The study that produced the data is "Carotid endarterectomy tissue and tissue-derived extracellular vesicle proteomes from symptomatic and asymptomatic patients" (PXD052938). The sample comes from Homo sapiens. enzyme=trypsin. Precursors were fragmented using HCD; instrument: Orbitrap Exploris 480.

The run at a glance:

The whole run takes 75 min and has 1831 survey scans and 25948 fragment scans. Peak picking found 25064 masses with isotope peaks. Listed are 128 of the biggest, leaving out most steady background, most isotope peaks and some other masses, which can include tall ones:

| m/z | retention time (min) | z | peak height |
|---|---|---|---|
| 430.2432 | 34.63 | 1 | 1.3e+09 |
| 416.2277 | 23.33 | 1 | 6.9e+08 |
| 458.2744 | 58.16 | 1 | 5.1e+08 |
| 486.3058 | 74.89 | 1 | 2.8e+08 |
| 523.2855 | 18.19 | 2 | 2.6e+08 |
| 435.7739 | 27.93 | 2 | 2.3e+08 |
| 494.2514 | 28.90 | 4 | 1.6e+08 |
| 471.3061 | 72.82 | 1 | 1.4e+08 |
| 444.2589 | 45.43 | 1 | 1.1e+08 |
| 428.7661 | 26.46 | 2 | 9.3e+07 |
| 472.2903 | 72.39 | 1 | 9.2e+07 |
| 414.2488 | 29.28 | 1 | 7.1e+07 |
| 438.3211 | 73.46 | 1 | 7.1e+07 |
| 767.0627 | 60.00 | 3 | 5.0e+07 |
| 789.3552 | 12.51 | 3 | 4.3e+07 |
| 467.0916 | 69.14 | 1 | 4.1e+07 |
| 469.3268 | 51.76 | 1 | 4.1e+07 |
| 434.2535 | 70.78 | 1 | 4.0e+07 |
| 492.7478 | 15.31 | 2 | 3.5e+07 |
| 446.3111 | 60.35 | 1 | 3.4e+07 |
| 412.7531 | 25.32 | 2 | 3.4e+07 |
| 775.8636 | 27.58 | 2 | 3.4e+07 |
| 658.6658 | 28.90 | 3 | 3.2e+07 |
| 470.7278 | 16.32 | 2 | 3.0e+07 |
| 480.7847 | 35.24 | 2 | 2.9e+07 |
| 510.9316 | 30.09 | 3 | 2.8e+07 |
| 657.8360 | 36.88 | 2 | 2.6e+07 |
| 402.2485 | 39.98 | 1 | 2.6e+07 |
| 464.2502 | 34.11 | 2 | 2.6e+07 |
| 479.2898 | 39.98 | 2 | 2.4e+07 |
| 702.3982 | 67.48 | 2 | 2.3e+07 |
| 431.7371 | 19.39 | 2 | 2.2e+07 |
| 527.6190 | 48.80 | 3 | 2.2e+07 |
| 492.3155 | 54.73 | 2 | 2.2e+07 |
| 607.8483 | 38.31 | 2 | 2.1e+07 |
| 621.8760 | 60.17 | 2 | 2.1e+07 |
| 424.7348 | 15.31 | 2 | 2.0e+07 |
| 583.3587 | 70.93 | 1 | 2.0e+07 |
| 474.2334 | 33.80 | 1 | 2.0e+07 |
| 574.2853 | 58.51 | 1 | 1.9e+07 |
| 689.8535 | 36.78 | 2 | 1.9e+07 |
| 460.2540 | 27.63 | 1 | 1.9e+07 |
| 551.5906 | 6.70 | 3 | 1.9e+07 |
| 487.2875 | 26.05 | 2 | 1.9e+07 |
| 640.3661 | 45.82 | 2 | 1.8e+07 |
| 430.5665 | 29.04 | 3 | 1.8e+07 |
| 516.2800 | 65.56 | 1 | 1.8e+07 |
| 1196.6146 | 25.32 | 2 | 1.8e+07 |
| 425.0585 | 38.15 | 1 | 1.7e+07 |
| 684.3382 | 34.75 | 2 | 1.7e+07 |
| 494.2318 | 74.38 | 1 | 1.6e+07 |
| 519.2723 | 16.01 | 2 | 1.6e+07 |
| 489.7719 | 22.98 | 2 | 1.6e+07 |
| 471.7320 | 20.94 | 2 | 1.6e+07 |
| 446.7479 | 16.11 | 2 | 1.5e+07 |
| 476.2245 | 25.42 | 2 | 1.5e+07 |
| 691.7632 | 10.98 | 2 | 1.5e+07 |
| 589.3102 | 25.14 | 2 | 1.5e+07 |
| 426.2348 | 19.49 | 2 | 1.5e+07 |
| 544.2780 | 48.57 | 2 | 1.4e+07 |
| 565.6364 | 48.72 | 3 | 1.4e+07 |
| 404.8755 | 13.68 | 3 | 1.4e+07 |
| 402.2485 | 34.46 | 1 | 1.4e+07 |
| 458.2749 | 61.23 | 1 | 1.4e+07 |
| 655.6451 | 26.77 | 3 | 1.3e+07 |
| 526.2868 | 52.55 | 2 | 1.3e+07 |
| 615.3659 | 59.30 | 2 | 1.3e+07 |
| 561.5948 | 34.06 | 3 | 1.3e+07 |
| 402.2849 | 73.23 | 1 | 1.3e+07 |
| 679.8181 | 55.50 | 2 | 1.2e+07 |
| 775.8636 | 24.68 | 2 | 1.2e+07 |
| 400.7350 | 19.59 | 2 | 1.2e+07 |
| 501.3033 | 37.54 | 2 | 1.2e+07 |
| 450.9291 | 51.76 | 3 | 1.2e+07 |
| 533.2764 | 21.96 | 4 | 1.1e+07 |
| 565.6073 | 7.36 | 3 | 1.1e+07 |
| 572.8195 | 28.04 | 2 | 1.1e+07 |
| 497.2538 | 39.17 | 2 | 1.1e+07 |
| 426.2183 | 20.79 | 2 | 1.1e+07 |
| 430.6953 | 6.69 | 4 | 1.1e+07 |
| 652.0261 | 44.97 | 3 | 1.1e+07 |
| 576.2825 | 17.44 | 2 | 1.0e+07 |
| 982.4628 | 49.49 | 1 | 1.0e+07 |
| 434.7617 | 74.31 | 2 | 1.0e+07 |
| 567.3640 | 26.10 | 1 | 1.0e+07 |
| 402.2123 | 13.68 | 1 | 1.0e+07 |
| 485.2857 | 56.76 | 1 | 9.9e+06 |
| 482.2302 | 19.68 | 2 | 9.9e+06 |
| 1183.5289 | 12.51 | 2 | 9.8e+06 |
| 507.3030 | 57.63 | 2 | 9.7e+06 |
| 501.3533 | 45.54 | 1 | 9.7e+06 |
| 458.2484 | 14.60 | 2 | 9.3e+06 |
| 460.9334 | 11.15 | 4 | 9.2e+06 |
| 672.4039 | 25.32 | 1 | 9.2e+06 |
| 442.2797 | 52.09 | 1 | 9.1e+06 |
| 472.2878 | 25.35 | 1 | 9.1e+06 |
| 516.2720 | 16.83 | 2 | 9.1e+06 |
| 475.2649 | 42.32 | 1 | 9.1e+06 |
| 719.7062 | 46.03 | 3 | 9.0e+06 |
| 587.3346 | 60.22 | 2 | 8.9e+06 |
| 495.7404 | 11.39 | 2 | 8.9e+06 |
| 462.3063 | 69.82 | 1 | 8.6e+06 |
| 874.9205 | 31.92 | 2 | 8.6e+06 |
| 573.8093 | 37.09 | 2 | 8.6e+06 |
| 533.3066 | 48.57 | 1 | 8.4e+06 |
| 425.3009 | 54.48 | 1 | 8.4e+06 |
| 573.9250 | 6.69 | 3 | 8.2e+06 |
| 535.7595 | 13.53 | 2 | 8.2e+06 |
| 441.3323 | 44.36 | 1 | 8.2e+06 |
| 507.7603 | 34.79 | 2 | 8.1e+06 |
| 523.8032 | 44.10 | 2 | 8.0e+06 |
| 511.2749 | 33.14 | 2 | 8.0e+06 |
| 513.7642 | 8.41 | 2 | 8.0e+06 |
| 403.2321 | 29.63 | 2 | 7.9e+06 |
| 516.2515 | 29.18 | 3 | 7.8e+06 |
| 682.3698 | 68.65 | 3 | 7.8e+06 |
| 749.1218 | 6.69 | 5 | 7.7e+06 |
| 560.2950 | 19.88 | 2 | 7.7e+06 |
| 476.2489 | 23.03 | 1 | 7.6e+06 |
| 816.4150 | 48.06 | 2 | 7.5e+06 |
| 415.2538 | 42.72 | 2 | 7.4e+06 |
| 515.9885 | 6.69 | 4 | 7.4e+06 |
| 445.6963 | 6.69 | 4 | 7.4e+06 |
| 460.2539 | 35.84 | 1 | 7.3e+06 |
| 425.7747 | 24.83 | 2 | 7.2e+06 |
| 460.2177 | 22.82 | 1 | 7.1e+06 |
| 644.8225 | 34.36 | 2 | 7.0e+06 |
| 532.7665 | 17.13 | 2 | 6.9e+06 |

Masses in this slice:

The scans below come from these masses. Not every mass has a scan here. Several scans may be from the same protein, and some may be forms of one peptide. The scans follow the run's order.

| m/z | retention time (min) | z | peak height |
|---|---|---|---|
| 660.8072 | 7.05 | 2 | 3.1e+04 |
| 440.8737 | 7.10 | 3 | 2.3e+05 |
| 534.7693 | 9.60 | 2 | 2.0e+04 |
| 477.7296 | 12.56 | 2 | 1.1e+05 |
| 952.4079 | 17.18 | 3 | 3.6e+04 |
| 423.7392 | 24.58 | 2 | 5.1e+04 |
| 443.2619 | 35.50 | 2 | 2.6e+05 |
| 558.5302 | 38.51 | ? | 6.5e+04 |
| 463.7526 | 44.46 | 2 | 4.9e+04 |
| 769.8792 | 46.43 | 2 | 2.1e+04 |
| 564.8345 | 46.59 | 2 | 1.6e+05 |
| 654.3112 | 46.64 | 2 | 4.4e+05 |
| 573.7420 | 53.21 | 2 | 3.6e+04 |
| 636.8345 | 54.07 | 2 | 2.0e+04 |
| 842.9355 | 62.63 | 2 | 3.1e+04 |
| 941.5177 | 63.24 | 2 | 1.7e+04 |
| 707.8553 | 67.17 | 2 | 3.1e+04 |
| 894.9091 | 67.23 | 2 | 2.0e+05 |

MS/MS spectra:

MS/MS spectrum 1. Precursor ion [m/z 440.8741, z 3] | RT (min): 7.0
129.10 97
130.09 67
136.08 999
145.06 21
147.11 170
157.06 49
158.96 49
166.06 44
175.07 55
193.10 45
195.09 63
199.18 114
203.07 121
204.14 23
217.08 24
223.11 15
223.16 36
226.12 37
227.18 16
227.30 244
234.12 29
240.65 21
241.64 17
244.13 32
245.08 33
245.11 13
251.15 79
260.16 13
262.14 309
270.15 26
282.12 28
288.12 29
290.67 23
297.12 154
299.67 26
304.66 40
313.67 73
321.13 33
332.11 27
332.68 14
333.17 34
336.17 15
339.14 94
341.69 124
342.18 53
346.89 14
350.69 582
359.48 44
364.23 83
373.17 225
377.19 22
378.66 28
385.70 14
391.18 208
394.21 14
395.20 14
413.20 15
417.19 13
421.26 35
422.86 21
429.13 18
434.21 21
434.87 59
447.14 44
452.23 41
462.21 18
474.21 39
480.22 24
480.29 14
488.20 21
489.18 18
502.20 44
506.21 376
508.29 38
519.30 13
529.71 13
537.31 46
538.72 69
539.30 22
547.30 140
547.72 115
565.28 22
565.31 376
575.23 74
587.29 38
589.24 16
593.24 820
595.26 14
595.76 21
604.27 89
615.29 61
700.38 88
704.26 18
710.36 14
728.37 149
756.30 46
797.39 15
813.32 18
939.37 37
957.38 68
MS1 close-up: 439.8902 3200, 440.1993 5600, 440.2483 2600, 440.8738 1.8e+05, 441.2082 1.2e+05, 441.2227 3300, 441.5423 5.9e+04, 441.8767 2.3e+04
Ion assignments: 147.11 = y1 +K | 262.14 = y2 +D | 391.18 = y3 +E | 506.21 = y4 +D | 593.24 = y5 +S | 297.12 = y5++ | 756.30 = y6 +Y | 378.66 = y6++ | 813.32 = y7 +G | 957.38 = y9 +GS | 547.72 = y10++ +H | 604.27 = y11++ +I | 227.18 = b2 +II | 364.23 = b3 +H | 421.26 = b4 +G | 508.29 = b5 +S | 565.31 = b6 +G | 728.37 = b7 +Y | 129.10 = y1-H2O | 130.09 = y1-NH3 | 244.13 = y2-H2O | 245.11 = y2-NH3 | 373.17 = y3-H2O | 488.20 = y4-H2O | 489.18 = y4-NH3 | 575.23 = y5-H2O | 288.12 = y5-H2O++ | 939.37 = y9-H2O | 538.72 = y10-H2O++ | 595.26 = y11-H2O++ | 547.30 = b6-H2O | 710.36 = b7-H2O | 797.39 = b8-H2O | 199.18 = a2 | 480.29 = a5 | 537.31 = a6 | 700.38 = a7 | 434.87 = prec-H2O+++ | 145.06 = internal GS | 175.07 = internal SD-CO | 195.09 = internal HG | 203.07 = internal SD | 217.08 = internal DE-CO | 223.16 = internal IH-CO | 245.08 = internal DE | 251.15 = internal IH | 282.12 = internal HGS | 332.11 = internal SDE | 339.14 = internal HGSG | 395.20 = internal IHGS | 447.14 = internal SDED | 136.08 = immonium Y
Call: IIHGSGYSDEDK, 99%

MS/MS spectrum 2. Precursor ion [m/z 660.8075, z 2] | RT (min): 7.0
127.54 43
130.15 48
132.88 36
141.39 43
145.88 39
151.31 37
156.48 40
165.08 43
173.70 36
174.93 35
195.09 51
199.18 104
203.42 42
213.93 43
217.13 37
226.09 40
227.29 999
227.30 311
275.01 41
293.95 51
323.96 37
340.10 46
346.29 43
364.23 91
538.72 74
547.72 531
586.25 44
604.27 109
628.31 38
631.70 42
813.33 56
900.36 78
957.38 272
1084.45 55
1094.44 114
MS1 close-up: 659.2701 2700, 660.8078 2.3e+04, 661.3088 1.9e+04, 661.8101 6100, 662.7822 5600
The same neutral mass as scan 1, in a different charge state and at about the same time. The peaks in common include scan 1's b3, y7, y9, y10++ and y11++.
Ion assignments: 813.33 = y7 | 900.36 = y8 +S | 957.38 = y9 +G | 1094.44 = y10 +H | 547.72 = y10++ | 604.27 = y11++ +I | 364.23 = b3 +IIH | 538.72 = y10-H2O++ | 199.18 = a2
Call: IIHGSGYSDEDK, 90%

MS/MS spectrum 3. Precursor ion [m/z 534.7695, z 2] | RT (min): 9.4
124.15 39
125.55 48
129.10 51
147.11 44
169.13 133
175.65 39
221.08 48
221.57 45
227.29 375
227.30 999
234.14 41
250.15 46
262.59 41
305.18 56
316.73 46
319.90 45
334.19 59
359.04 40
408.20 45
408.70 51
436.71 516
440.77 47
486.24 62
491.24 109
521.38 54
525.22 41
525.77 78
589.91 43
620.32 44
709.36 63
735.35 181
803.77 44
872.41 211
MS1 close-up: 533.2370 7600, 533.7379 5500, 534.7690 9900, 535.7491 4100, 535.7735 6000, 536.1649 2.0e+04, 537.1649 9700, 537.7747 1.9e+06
Ion assignments: 147.11 = y1 +K | 234.14 = y2 +S | 305.18 = y3 +A | 620.32 = y6 +VTD | 735.35 = y7 +D | 872.41 = y8 +H | 436.71 = y8++ | 486.24 = y9++ +V | 334.19 = b3 +PVH | 129.10 = y1-H2O | 169.13 = a2 | 525.77 = prec-H2O++
Call: PVHDVTDASK, 99%

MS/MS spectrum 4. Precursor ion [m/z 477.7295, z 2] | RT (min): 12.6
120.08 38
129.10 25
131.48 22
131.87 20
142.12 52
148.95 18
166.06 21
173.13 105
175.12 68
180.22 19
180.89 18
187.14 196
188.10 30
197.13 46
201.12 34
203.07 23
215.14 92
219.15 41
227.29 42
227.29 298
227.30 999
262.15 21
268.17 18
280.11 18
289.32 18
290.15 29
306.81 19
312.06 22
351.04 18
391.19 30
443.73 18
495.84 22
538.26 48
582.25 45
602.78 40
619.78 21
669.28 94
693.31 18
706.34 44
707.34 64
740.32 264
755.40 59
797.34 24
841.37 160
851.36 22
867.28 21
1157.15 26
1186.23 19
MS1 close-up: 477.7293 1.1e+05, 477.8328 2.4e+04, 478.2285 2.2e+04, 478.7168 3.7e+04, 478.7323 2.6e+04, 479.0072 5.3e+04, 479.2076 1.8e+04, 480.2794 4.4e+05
Ion assignments: 175.12 = y1 +R | 290.15 = y2 +D | 582.25 = y4 +YE | 669.28 = y5 +S | 740.32 = y6 +A | 841.37 = y7 +T | 215.14 = b2 +IT | 197.13 = b2-H2O | 268.17 = b3-H2O | 187.14 = a2
Call: ITASYEDR, 99%

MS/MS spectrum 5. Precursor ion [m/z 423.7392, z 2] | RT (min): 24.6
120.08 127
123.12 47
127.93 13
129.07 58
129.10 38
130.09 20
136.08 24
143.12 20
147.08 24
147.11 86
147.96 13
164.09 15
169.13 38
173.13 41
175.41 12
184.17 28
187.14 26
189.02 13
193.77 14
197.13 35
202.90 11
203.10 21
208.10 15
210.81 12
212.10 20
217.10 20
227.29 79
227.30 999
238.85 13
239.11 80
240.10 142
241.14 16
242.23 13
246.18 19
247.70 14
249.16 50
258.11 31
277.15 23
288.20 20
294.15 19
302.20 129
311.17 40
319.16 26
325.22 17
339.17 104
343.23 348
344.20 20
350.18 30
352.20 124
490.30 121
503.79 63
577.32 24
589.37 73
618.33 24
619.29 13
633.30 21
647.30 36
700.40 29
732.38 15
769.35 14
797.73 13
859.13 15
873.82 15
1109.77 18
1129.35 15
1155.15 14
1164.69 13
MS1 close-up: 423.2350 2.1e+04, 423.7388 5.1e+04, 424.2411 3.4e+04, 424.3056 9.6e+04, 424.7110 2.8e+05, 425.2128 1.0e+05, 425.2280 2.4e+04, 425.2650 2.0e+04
Ion assignments: 147.11 = y1 +K | 246.18 = y2 +V | 343.23 = y3 +P | 490.30 = y4 +F | 589.37 = y5 +V | 258.11 = b2 +EQ | 129.10 = y1-H2O | 130.09 = y1-NH3 | 325.22 = y3-H2O | 700.40 = y6-NH3 | 240.10 = b2-H2O | 339.17 = b3-H2O | 344.20 = internal VFP | 120.08 = immonium F
Call: EQVFPVK, 98%

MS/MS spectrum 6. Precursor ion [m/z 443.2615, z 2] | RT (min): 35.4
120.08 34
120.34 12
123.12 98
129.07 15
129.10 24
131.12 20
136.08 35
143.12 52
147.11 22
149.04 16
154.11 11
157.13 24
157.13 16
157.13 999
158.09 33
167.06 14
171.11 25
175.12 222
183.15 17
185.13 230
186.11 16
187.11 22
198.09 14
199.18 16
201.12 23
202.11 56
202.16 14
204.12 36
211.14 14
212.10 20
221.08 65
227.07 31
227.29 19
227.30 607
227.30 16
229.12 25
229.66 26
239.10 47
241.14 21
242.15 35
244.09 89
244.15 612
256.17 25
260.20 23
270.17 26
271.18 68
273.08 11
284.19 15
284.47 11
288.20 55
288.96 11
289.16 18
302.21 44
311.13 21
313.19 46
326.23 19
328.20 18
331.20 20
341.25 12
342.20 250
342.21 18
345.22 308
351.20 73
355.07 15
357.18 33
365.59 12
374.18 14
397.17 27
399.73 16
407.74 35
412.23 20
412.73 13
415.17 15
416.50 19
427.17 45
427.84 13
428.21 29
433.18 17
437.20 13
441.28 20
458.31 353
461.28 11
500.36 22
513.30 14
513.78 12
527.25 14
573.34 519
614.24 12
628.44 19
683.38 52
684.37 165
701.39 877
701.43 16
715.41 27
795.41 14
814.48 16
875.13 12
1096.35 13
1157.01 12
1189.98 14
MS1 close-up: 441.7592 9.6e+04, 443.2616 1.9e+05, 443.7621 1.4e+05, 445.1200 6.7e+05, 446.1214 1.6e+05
Ion assignments: 175.12 = y1 +R | 288.20 = y2 +L | 345.22 = y3 +G | 458.31 = y4 +L | 229.66 = y4++ | 573.34 = y5 +D | 701.39 = y6 +Q | 351.20 = y6++ | 814.48 = y7 +L | 407.74 = y7++ | 185.13 = b2 +AL | 313.19 = b3 +Q | 428.21 = b4 +D | 158.09 = y1-NH3 | 271.18 = y2-NH3 | 328.20 = y3-NH3 | 441.28 = y4-NH3 | 683.38 = y6-H2O | 684.37 = y6-NH3 | 342.20 = y6-H2O++ | 157.13 = a2 | 143.12 = internal LG-CO | 171.11 = internal LG | 201.12 = internal DL-CO | 229.12 = internal DL | 242.15 = internal LQ | 244.09 = internal QD | 357.18 = internal LQD
Call: ALQDLGLR, 99%

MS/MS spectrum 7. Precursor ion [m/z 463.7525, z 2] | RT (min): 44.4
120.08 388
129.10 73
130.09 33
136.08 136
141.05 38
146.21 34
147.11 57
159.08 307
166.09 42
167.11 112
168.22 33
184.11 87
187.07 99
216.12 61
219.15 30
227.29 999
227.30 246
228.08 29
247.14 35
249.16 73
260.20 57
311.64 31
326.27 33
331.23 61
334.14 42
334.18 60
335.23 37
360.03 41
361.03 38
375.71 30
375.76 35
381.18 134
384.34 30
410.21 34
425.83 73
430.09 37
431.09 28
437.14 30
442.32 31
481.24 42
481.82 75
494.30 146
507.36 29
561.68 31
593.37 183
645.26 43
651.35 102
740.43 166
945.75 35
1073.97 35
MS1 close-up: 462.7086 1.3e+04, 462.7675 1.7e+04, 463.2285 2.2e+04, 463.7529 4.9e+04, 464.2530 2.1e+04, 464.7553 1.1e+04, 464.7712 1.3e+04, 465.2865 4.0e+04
Ion assignments: 147.11 = y1 +K | 260.20 = y2 +I | 331.23 = y3 +A | 494.30 = y4 +Y | 593.37 = y5 +V | 740.43 = y6 +F | 187.07 = b2 +DA | 334.14 = b3 +F | 129.10 = y1-H2O | 130.09 = y1-NH3 | 159.08 = a2 | 334.18 = internal VYA | 410.21 = internal FVY | 481.24 = internal AFVY | 120.08 = immonium F | 136.08 = immonium Y
Call: DAFVYAIK, 99%

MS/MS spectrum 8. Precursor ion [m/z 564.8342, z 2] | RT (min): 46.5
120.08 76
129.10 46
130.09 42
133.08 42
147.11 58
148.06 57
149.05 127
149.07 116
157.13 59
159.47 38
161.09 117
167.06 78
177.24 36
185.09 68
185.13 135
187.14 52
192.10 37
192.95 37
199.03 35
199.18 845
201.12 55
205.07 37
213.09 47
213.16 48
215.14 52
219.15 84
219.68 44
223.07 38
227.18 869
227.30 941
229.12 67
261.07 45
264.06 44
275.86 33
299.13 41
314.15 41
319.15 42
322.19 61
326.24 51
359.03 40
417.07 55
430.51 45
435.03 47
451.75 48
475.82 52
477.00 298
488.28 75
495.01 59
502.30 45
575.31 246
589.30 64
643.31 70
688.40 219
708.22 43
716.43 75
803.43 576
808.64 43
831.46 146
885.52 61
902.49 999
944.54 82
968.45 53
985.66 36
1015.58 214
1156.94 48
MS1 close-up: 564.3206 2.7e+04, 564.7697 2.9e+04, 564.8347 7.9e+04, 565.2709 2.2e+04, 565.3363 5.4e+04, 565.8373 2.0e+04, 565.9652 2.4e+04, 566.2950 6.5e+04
Ion assignments: 147.11 = y1 +K | 488.28 = y4 +NNL | 575.31 = y5 +S | 688.40 = y6 +I | 803.43 = y7 +D | 902.49 = y8 +V | 451.75 = y8++ | 1015.58 = y9 +L | 227.18 = b2 +IL | 326.24 = b3 +V | 129.10 = y1-H2O | 130.09 = y1-NH3 | 199.18 = a2 | 201.12 = internal IS | 213.16 = internal LV | 229.12 = internal DI
Call: ILVDISNNLK, 99%

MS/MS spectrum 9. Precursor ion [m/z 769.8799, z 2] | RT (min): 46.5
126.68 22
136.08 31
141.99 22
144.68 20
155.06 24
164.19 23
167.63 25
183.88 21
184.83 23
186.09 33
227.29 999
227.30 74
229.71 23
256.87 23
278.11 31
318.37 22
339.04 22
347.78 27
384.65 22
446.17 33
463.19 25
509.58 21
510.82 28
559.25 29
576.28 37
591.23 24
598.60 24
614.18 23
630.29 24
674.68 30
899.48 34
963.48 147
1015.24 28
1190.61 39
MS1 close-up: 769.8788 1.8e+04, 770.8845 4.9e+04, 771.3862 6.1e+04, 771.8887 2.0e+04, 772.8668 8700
Ion assignments: 963.48 = y9 | 1190.61 = y11 +NL | 186.09 = b2 +AN | 463.19 = b4 +YN | 576.28 = b5 +L | 899.48 = y9-CH4SO | 446.17 = b4-NH3 | 559.25 = b5-NH3 | 136.08 = immonium Y
Call: ANYNLPIM[Oxidation]VTDSGK, 70%; alternatively ANYNLP[Oxidation]IMVTDSGK, 10%; alternatively none of these, 20%

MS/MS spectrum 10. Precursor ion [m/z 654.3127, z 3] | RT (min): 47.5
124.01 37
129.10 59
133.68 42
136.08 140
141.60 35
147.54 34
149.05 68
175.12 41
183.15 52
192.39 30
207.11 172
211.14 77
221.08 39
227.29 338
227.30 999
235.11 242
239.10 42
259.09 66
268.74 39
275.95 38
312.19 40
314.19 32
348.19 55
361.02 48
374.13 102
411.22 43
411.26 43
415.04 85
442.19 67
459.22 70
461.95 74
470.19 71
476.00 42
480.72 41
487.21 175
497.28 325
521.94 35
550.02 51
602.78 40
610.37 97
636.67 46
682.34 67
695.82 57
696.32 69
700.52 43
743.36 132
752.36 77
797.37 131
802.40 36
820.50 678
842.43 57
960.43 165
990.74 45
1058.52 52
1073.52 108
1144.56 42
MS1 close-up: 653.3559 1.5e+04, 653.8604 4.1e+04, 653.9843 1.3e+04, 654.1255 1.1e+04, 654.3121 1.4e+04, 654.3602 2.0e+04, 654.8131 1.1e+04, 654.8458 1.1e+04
Ion assignments: 175.12 = y1 +R | 743.36 = y6 | 842.43 = y7 +V | 1058.52 = y9 +N[Deamidated]T | 696.32 = y11++ +WM[Oxidation] | 802.40 = y13++ +VL | 259.09 = b2 +EE | 136.08 = immonium Y
Call: EEVVLWM[Oxidation]N[Deamidated]TVGPYHNR, 35%; alternatively none of these, 65%

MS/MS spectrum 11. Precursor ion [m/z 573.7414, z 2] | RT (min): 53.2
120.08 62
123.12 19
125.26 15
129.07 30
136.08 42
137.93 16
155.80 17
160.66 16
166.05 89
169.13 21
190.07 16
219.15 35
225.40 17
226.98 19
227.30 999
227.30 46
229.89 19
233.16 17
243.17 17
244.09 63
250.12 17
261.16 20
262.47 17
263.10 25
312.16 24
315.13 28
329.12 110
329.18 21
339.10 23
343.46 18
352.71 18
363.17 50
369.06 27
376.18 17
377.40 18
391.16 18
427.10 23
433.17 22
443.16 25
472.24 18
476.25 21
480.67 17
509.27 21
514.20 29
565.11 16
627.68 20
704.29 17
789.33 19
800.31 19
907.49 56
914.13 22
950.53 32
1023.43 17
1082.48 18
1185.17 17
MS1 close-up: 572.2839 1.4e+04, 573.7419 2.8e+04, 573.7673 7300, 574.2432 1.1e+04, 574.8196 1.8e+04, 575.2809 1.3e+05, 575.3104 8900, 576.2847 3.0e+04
Ion assignments: 166.05 = y1 +M[Oxidation] | 329.12 = y2 +Y | 443.16 = y3 +N | 514.20 = y4 +A | 129.07 = b2 +AG | 244.09 = b3 +D | 391.16 = b4 +F | 363.17 = a4 | 120.08 = immonium F | 136.08 = immonium Y
Call: AGDFLEANYM[Oxidation], 99%

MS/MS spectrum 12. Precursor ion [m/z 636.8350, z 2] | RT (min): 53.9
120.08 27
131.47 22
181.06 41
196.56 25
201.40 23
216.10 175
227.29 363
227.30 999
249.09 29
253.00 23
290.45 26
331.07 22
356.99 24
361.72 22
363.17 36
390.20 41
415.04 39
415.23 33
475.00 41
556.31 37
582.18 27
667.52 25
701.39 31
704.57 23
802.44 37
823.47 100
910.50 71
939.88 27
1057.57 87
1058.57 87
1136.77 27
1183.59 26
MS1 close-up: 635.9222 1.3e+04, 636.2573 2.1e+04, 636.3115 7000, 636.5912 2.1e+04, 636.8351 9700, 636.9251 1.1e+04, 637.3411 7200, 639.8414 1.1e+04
Ion assignments: 556.31 = y4 | 823.47 = y7 +PAV | 910.50 = y8 +S | 1057.57 = y9 +F | 216.10 = b2 +SQ | 363.17 = b3 +F | 415.23 = internal PAVF | 120.08 = immonium F | 1058.57 = y9 iso1
Call: SQFSPAVFVYK, 90%

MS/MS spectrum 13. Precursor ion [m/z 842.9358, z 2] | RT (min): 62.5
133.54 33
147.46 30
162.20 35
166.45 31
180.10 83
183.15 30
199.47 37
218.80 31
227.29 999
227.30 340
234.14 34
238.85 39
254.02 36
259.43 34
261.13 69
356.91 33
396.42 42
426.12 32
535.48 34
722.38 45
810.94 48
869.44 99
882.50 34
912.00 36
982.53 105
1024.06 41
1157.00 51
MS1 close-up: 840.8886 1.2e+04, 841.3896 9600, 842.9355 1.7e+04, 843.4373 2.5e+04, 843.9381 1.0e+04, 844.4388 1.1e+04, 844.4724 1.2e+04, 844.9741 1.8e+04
Ion assignments: 234.14 = y2 +SK | 722.38 = y6 | 869.44 = y7 +F | 982.53 = y8 +I | 261.13 = b2 +LM[Oxidation] | 810.94 = prec-CH4SO++
Call: LM[Oxidation]NTNLIFIM[Oxidation]VESK, 90%

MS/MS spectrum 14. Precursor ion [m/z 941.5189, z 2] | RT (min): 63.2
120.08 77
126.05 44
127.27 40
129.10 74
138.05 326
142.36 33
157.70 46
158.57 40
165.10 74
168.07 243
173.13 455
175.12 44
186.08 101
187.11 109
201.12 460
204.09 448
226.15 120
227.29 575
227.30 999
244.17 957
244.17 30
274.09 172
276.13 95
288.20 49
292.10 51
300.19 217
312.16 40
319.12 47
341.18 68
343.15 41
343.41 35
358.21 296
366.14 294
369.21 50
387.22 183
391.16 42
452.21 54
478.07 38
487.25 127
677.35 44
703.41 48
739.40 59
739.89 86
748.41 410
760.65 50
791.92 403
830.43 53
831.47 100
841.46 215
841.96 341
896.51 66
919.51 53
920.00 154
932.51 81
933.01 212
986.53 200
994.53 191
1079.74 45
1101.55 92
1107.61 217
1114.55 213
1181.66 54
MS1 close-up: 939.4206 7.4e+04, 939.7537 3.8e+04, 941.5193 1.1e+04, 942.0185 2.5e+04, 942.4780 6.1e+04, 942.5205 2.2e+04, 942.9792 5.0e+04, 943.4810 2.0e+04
Ion assignments: 244.17 = y2 +PK | 358.21 = y3 +N | 487.25 = y4 +E | 830.43 = y7 +ETL | 986.53 = y8 +R | 1101.55 = y9 +D | 748.41 = y13++ | 791.92 = y14++ +S | 841.46 = y15++ +V | 201.12 = b2 +TV | 300.19 = b3 +V | 387.22 = b4 +S | 896.51 = b9 | 1181.66 = b11 +RE | 129.10 = y1-H2O | 226.15 = y2-H2O | 341.18 = y3-NH3 | 739.40 = y13-H2O++ | 739.89 = y13-NH3++ | 369.21 = b4-H2O | 173.13 = a2 | 932.51 = prec-H2O++ | 933.01 = prec-NH3++ | 187.11 = internal VS | 841.96 = y15++ iso1
Call: TVVSPALLDRETLENPK, 99%

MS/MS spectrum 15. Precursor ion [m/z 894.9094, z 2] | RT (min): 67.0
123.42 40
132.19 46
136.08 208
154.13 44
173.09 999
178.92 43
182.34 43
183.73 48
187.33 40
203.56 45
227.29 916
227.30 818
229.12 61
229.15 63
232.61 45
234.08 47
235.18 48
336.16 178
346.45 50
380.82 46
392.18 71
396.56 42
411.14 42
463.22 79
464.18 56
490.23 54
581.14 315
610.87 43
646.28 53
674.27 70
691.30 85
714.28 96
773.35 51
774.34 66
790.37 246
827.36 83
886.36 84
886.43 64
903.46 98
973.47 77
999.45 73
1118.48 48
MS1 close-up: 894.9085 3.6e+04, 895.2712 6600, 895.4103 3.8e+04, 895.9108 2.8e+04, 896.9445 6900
Ion assignments: 173.09 = y2 +PG | 336.16 = y3 +Y | 886.36 = y9 | 999.45 = y10 +L | 229.12 = b2 +DL | 392.18 = b3 +Y | 463.22 = b4 +A | 691.30 = b6 +NN | 790.37 = b7 +V | 903.46 = b8 +L | 674.27 = b6-NH3 | 773.35 = b7-NH3 | 886.43 = b8-NH3 | 973.47 = b9-NH3 | 136.08 = immonium Y
Call: DLYANNVLSGGTTM[Oxidation]YPG, 99%

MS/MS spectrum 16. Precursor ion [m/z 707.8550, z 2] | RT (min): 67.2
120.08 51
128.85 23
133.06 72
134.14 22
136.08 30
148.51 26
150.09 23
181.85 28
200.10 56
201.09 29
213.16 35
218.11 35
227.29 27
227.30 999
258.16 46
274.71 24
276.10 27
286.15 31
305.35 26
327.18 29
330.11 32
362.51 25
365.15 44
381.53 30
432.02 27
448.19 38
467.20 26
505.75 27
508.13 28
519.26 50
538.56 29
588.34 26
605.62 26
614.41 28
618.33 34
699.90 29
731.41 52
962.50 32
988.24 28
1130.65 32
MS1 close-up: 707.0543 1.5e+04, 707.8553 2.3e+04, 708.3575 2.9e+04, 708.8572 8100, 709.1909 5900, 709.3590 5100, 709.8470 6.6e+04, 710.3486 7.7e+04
Ion assignments: 218.11 = y2 +QA | 365.15 = y3 +M[Oxidation] | 213.16 = b2 +LV | 618.33 = b5 +YQN | 731.41 = b6 +I | 200.10 = y2-H2O | 201.09 = y2-NH3 | 962.50 = b8-NH3 | 120.08 = immonium F | 136.08 = immonium Y
Call: LVYQNIFTAM[Oxidation]QA, 90%

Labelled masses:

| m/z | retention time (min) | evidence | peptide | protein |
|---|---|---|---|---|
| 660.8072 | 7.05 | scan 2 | IIHGSGYSDEDK | GNAQ |
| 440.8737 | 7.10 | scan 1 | IIHGSGYSDEDK | GNAQ |
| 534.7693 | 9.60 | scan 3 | PVHDVTDASK | FLNA |
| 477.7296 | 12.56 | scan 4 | ITASYEDR | F11R |
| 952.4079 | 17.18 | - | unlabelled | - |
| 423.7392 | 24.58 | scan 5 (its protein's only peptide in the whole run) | EQVFPVK | ANTXR2 (rests on one peptide) |
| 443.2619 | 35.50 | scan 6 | ALQDLGLR | DDAH2 |
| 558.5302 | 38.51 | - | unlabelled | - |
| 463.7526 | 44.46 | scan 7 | DAFVYAIK | TM9SF3 |
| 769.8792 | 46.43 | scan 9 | ANYNLPIM[Oxidation]VTDSGK (uncertain) | CDH13, if the peptide is right |
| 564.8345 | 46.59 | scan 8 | ILVDISNNLK | STEAP4 |
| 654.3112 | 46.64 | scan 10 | EEVVLWM[Oxidation]N[Deamidated]TVGPYHNR (only a guess) | TM9SF3, if the peptide is right |
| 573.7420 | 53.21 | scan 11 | AGDFLEANYM[Oxidation] | C3 |
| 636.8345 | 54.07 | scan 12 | SQFSPAVFVYK | BTN2A1 (or a close relative) |
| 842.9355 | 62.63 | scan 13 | LM[Oxidation]NTNLIFIM[Oxidation]VESK | CACNA2D1 |
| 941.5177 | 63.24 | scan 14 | TVVSPALLDRETLENPK | CDH13 |
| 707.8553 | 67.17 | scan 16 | LVYQNIFTAM[Oxidation]QA | GNAQ (or a close relative) |
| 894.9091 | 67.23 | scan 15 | DLYANNVLSGGTTM[Oxidation]YPG | ACTA2 (or a close relative) |

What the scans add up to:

- Scans 1, 2 and 16: 2 peptides of Guanine nucleotide-binding protein G(q) subunit alpha (GNAQ, P50148). These scans cover residues 61-72 and 78-89 of its 359 residues. 1 of the peptides could also come from a close relative.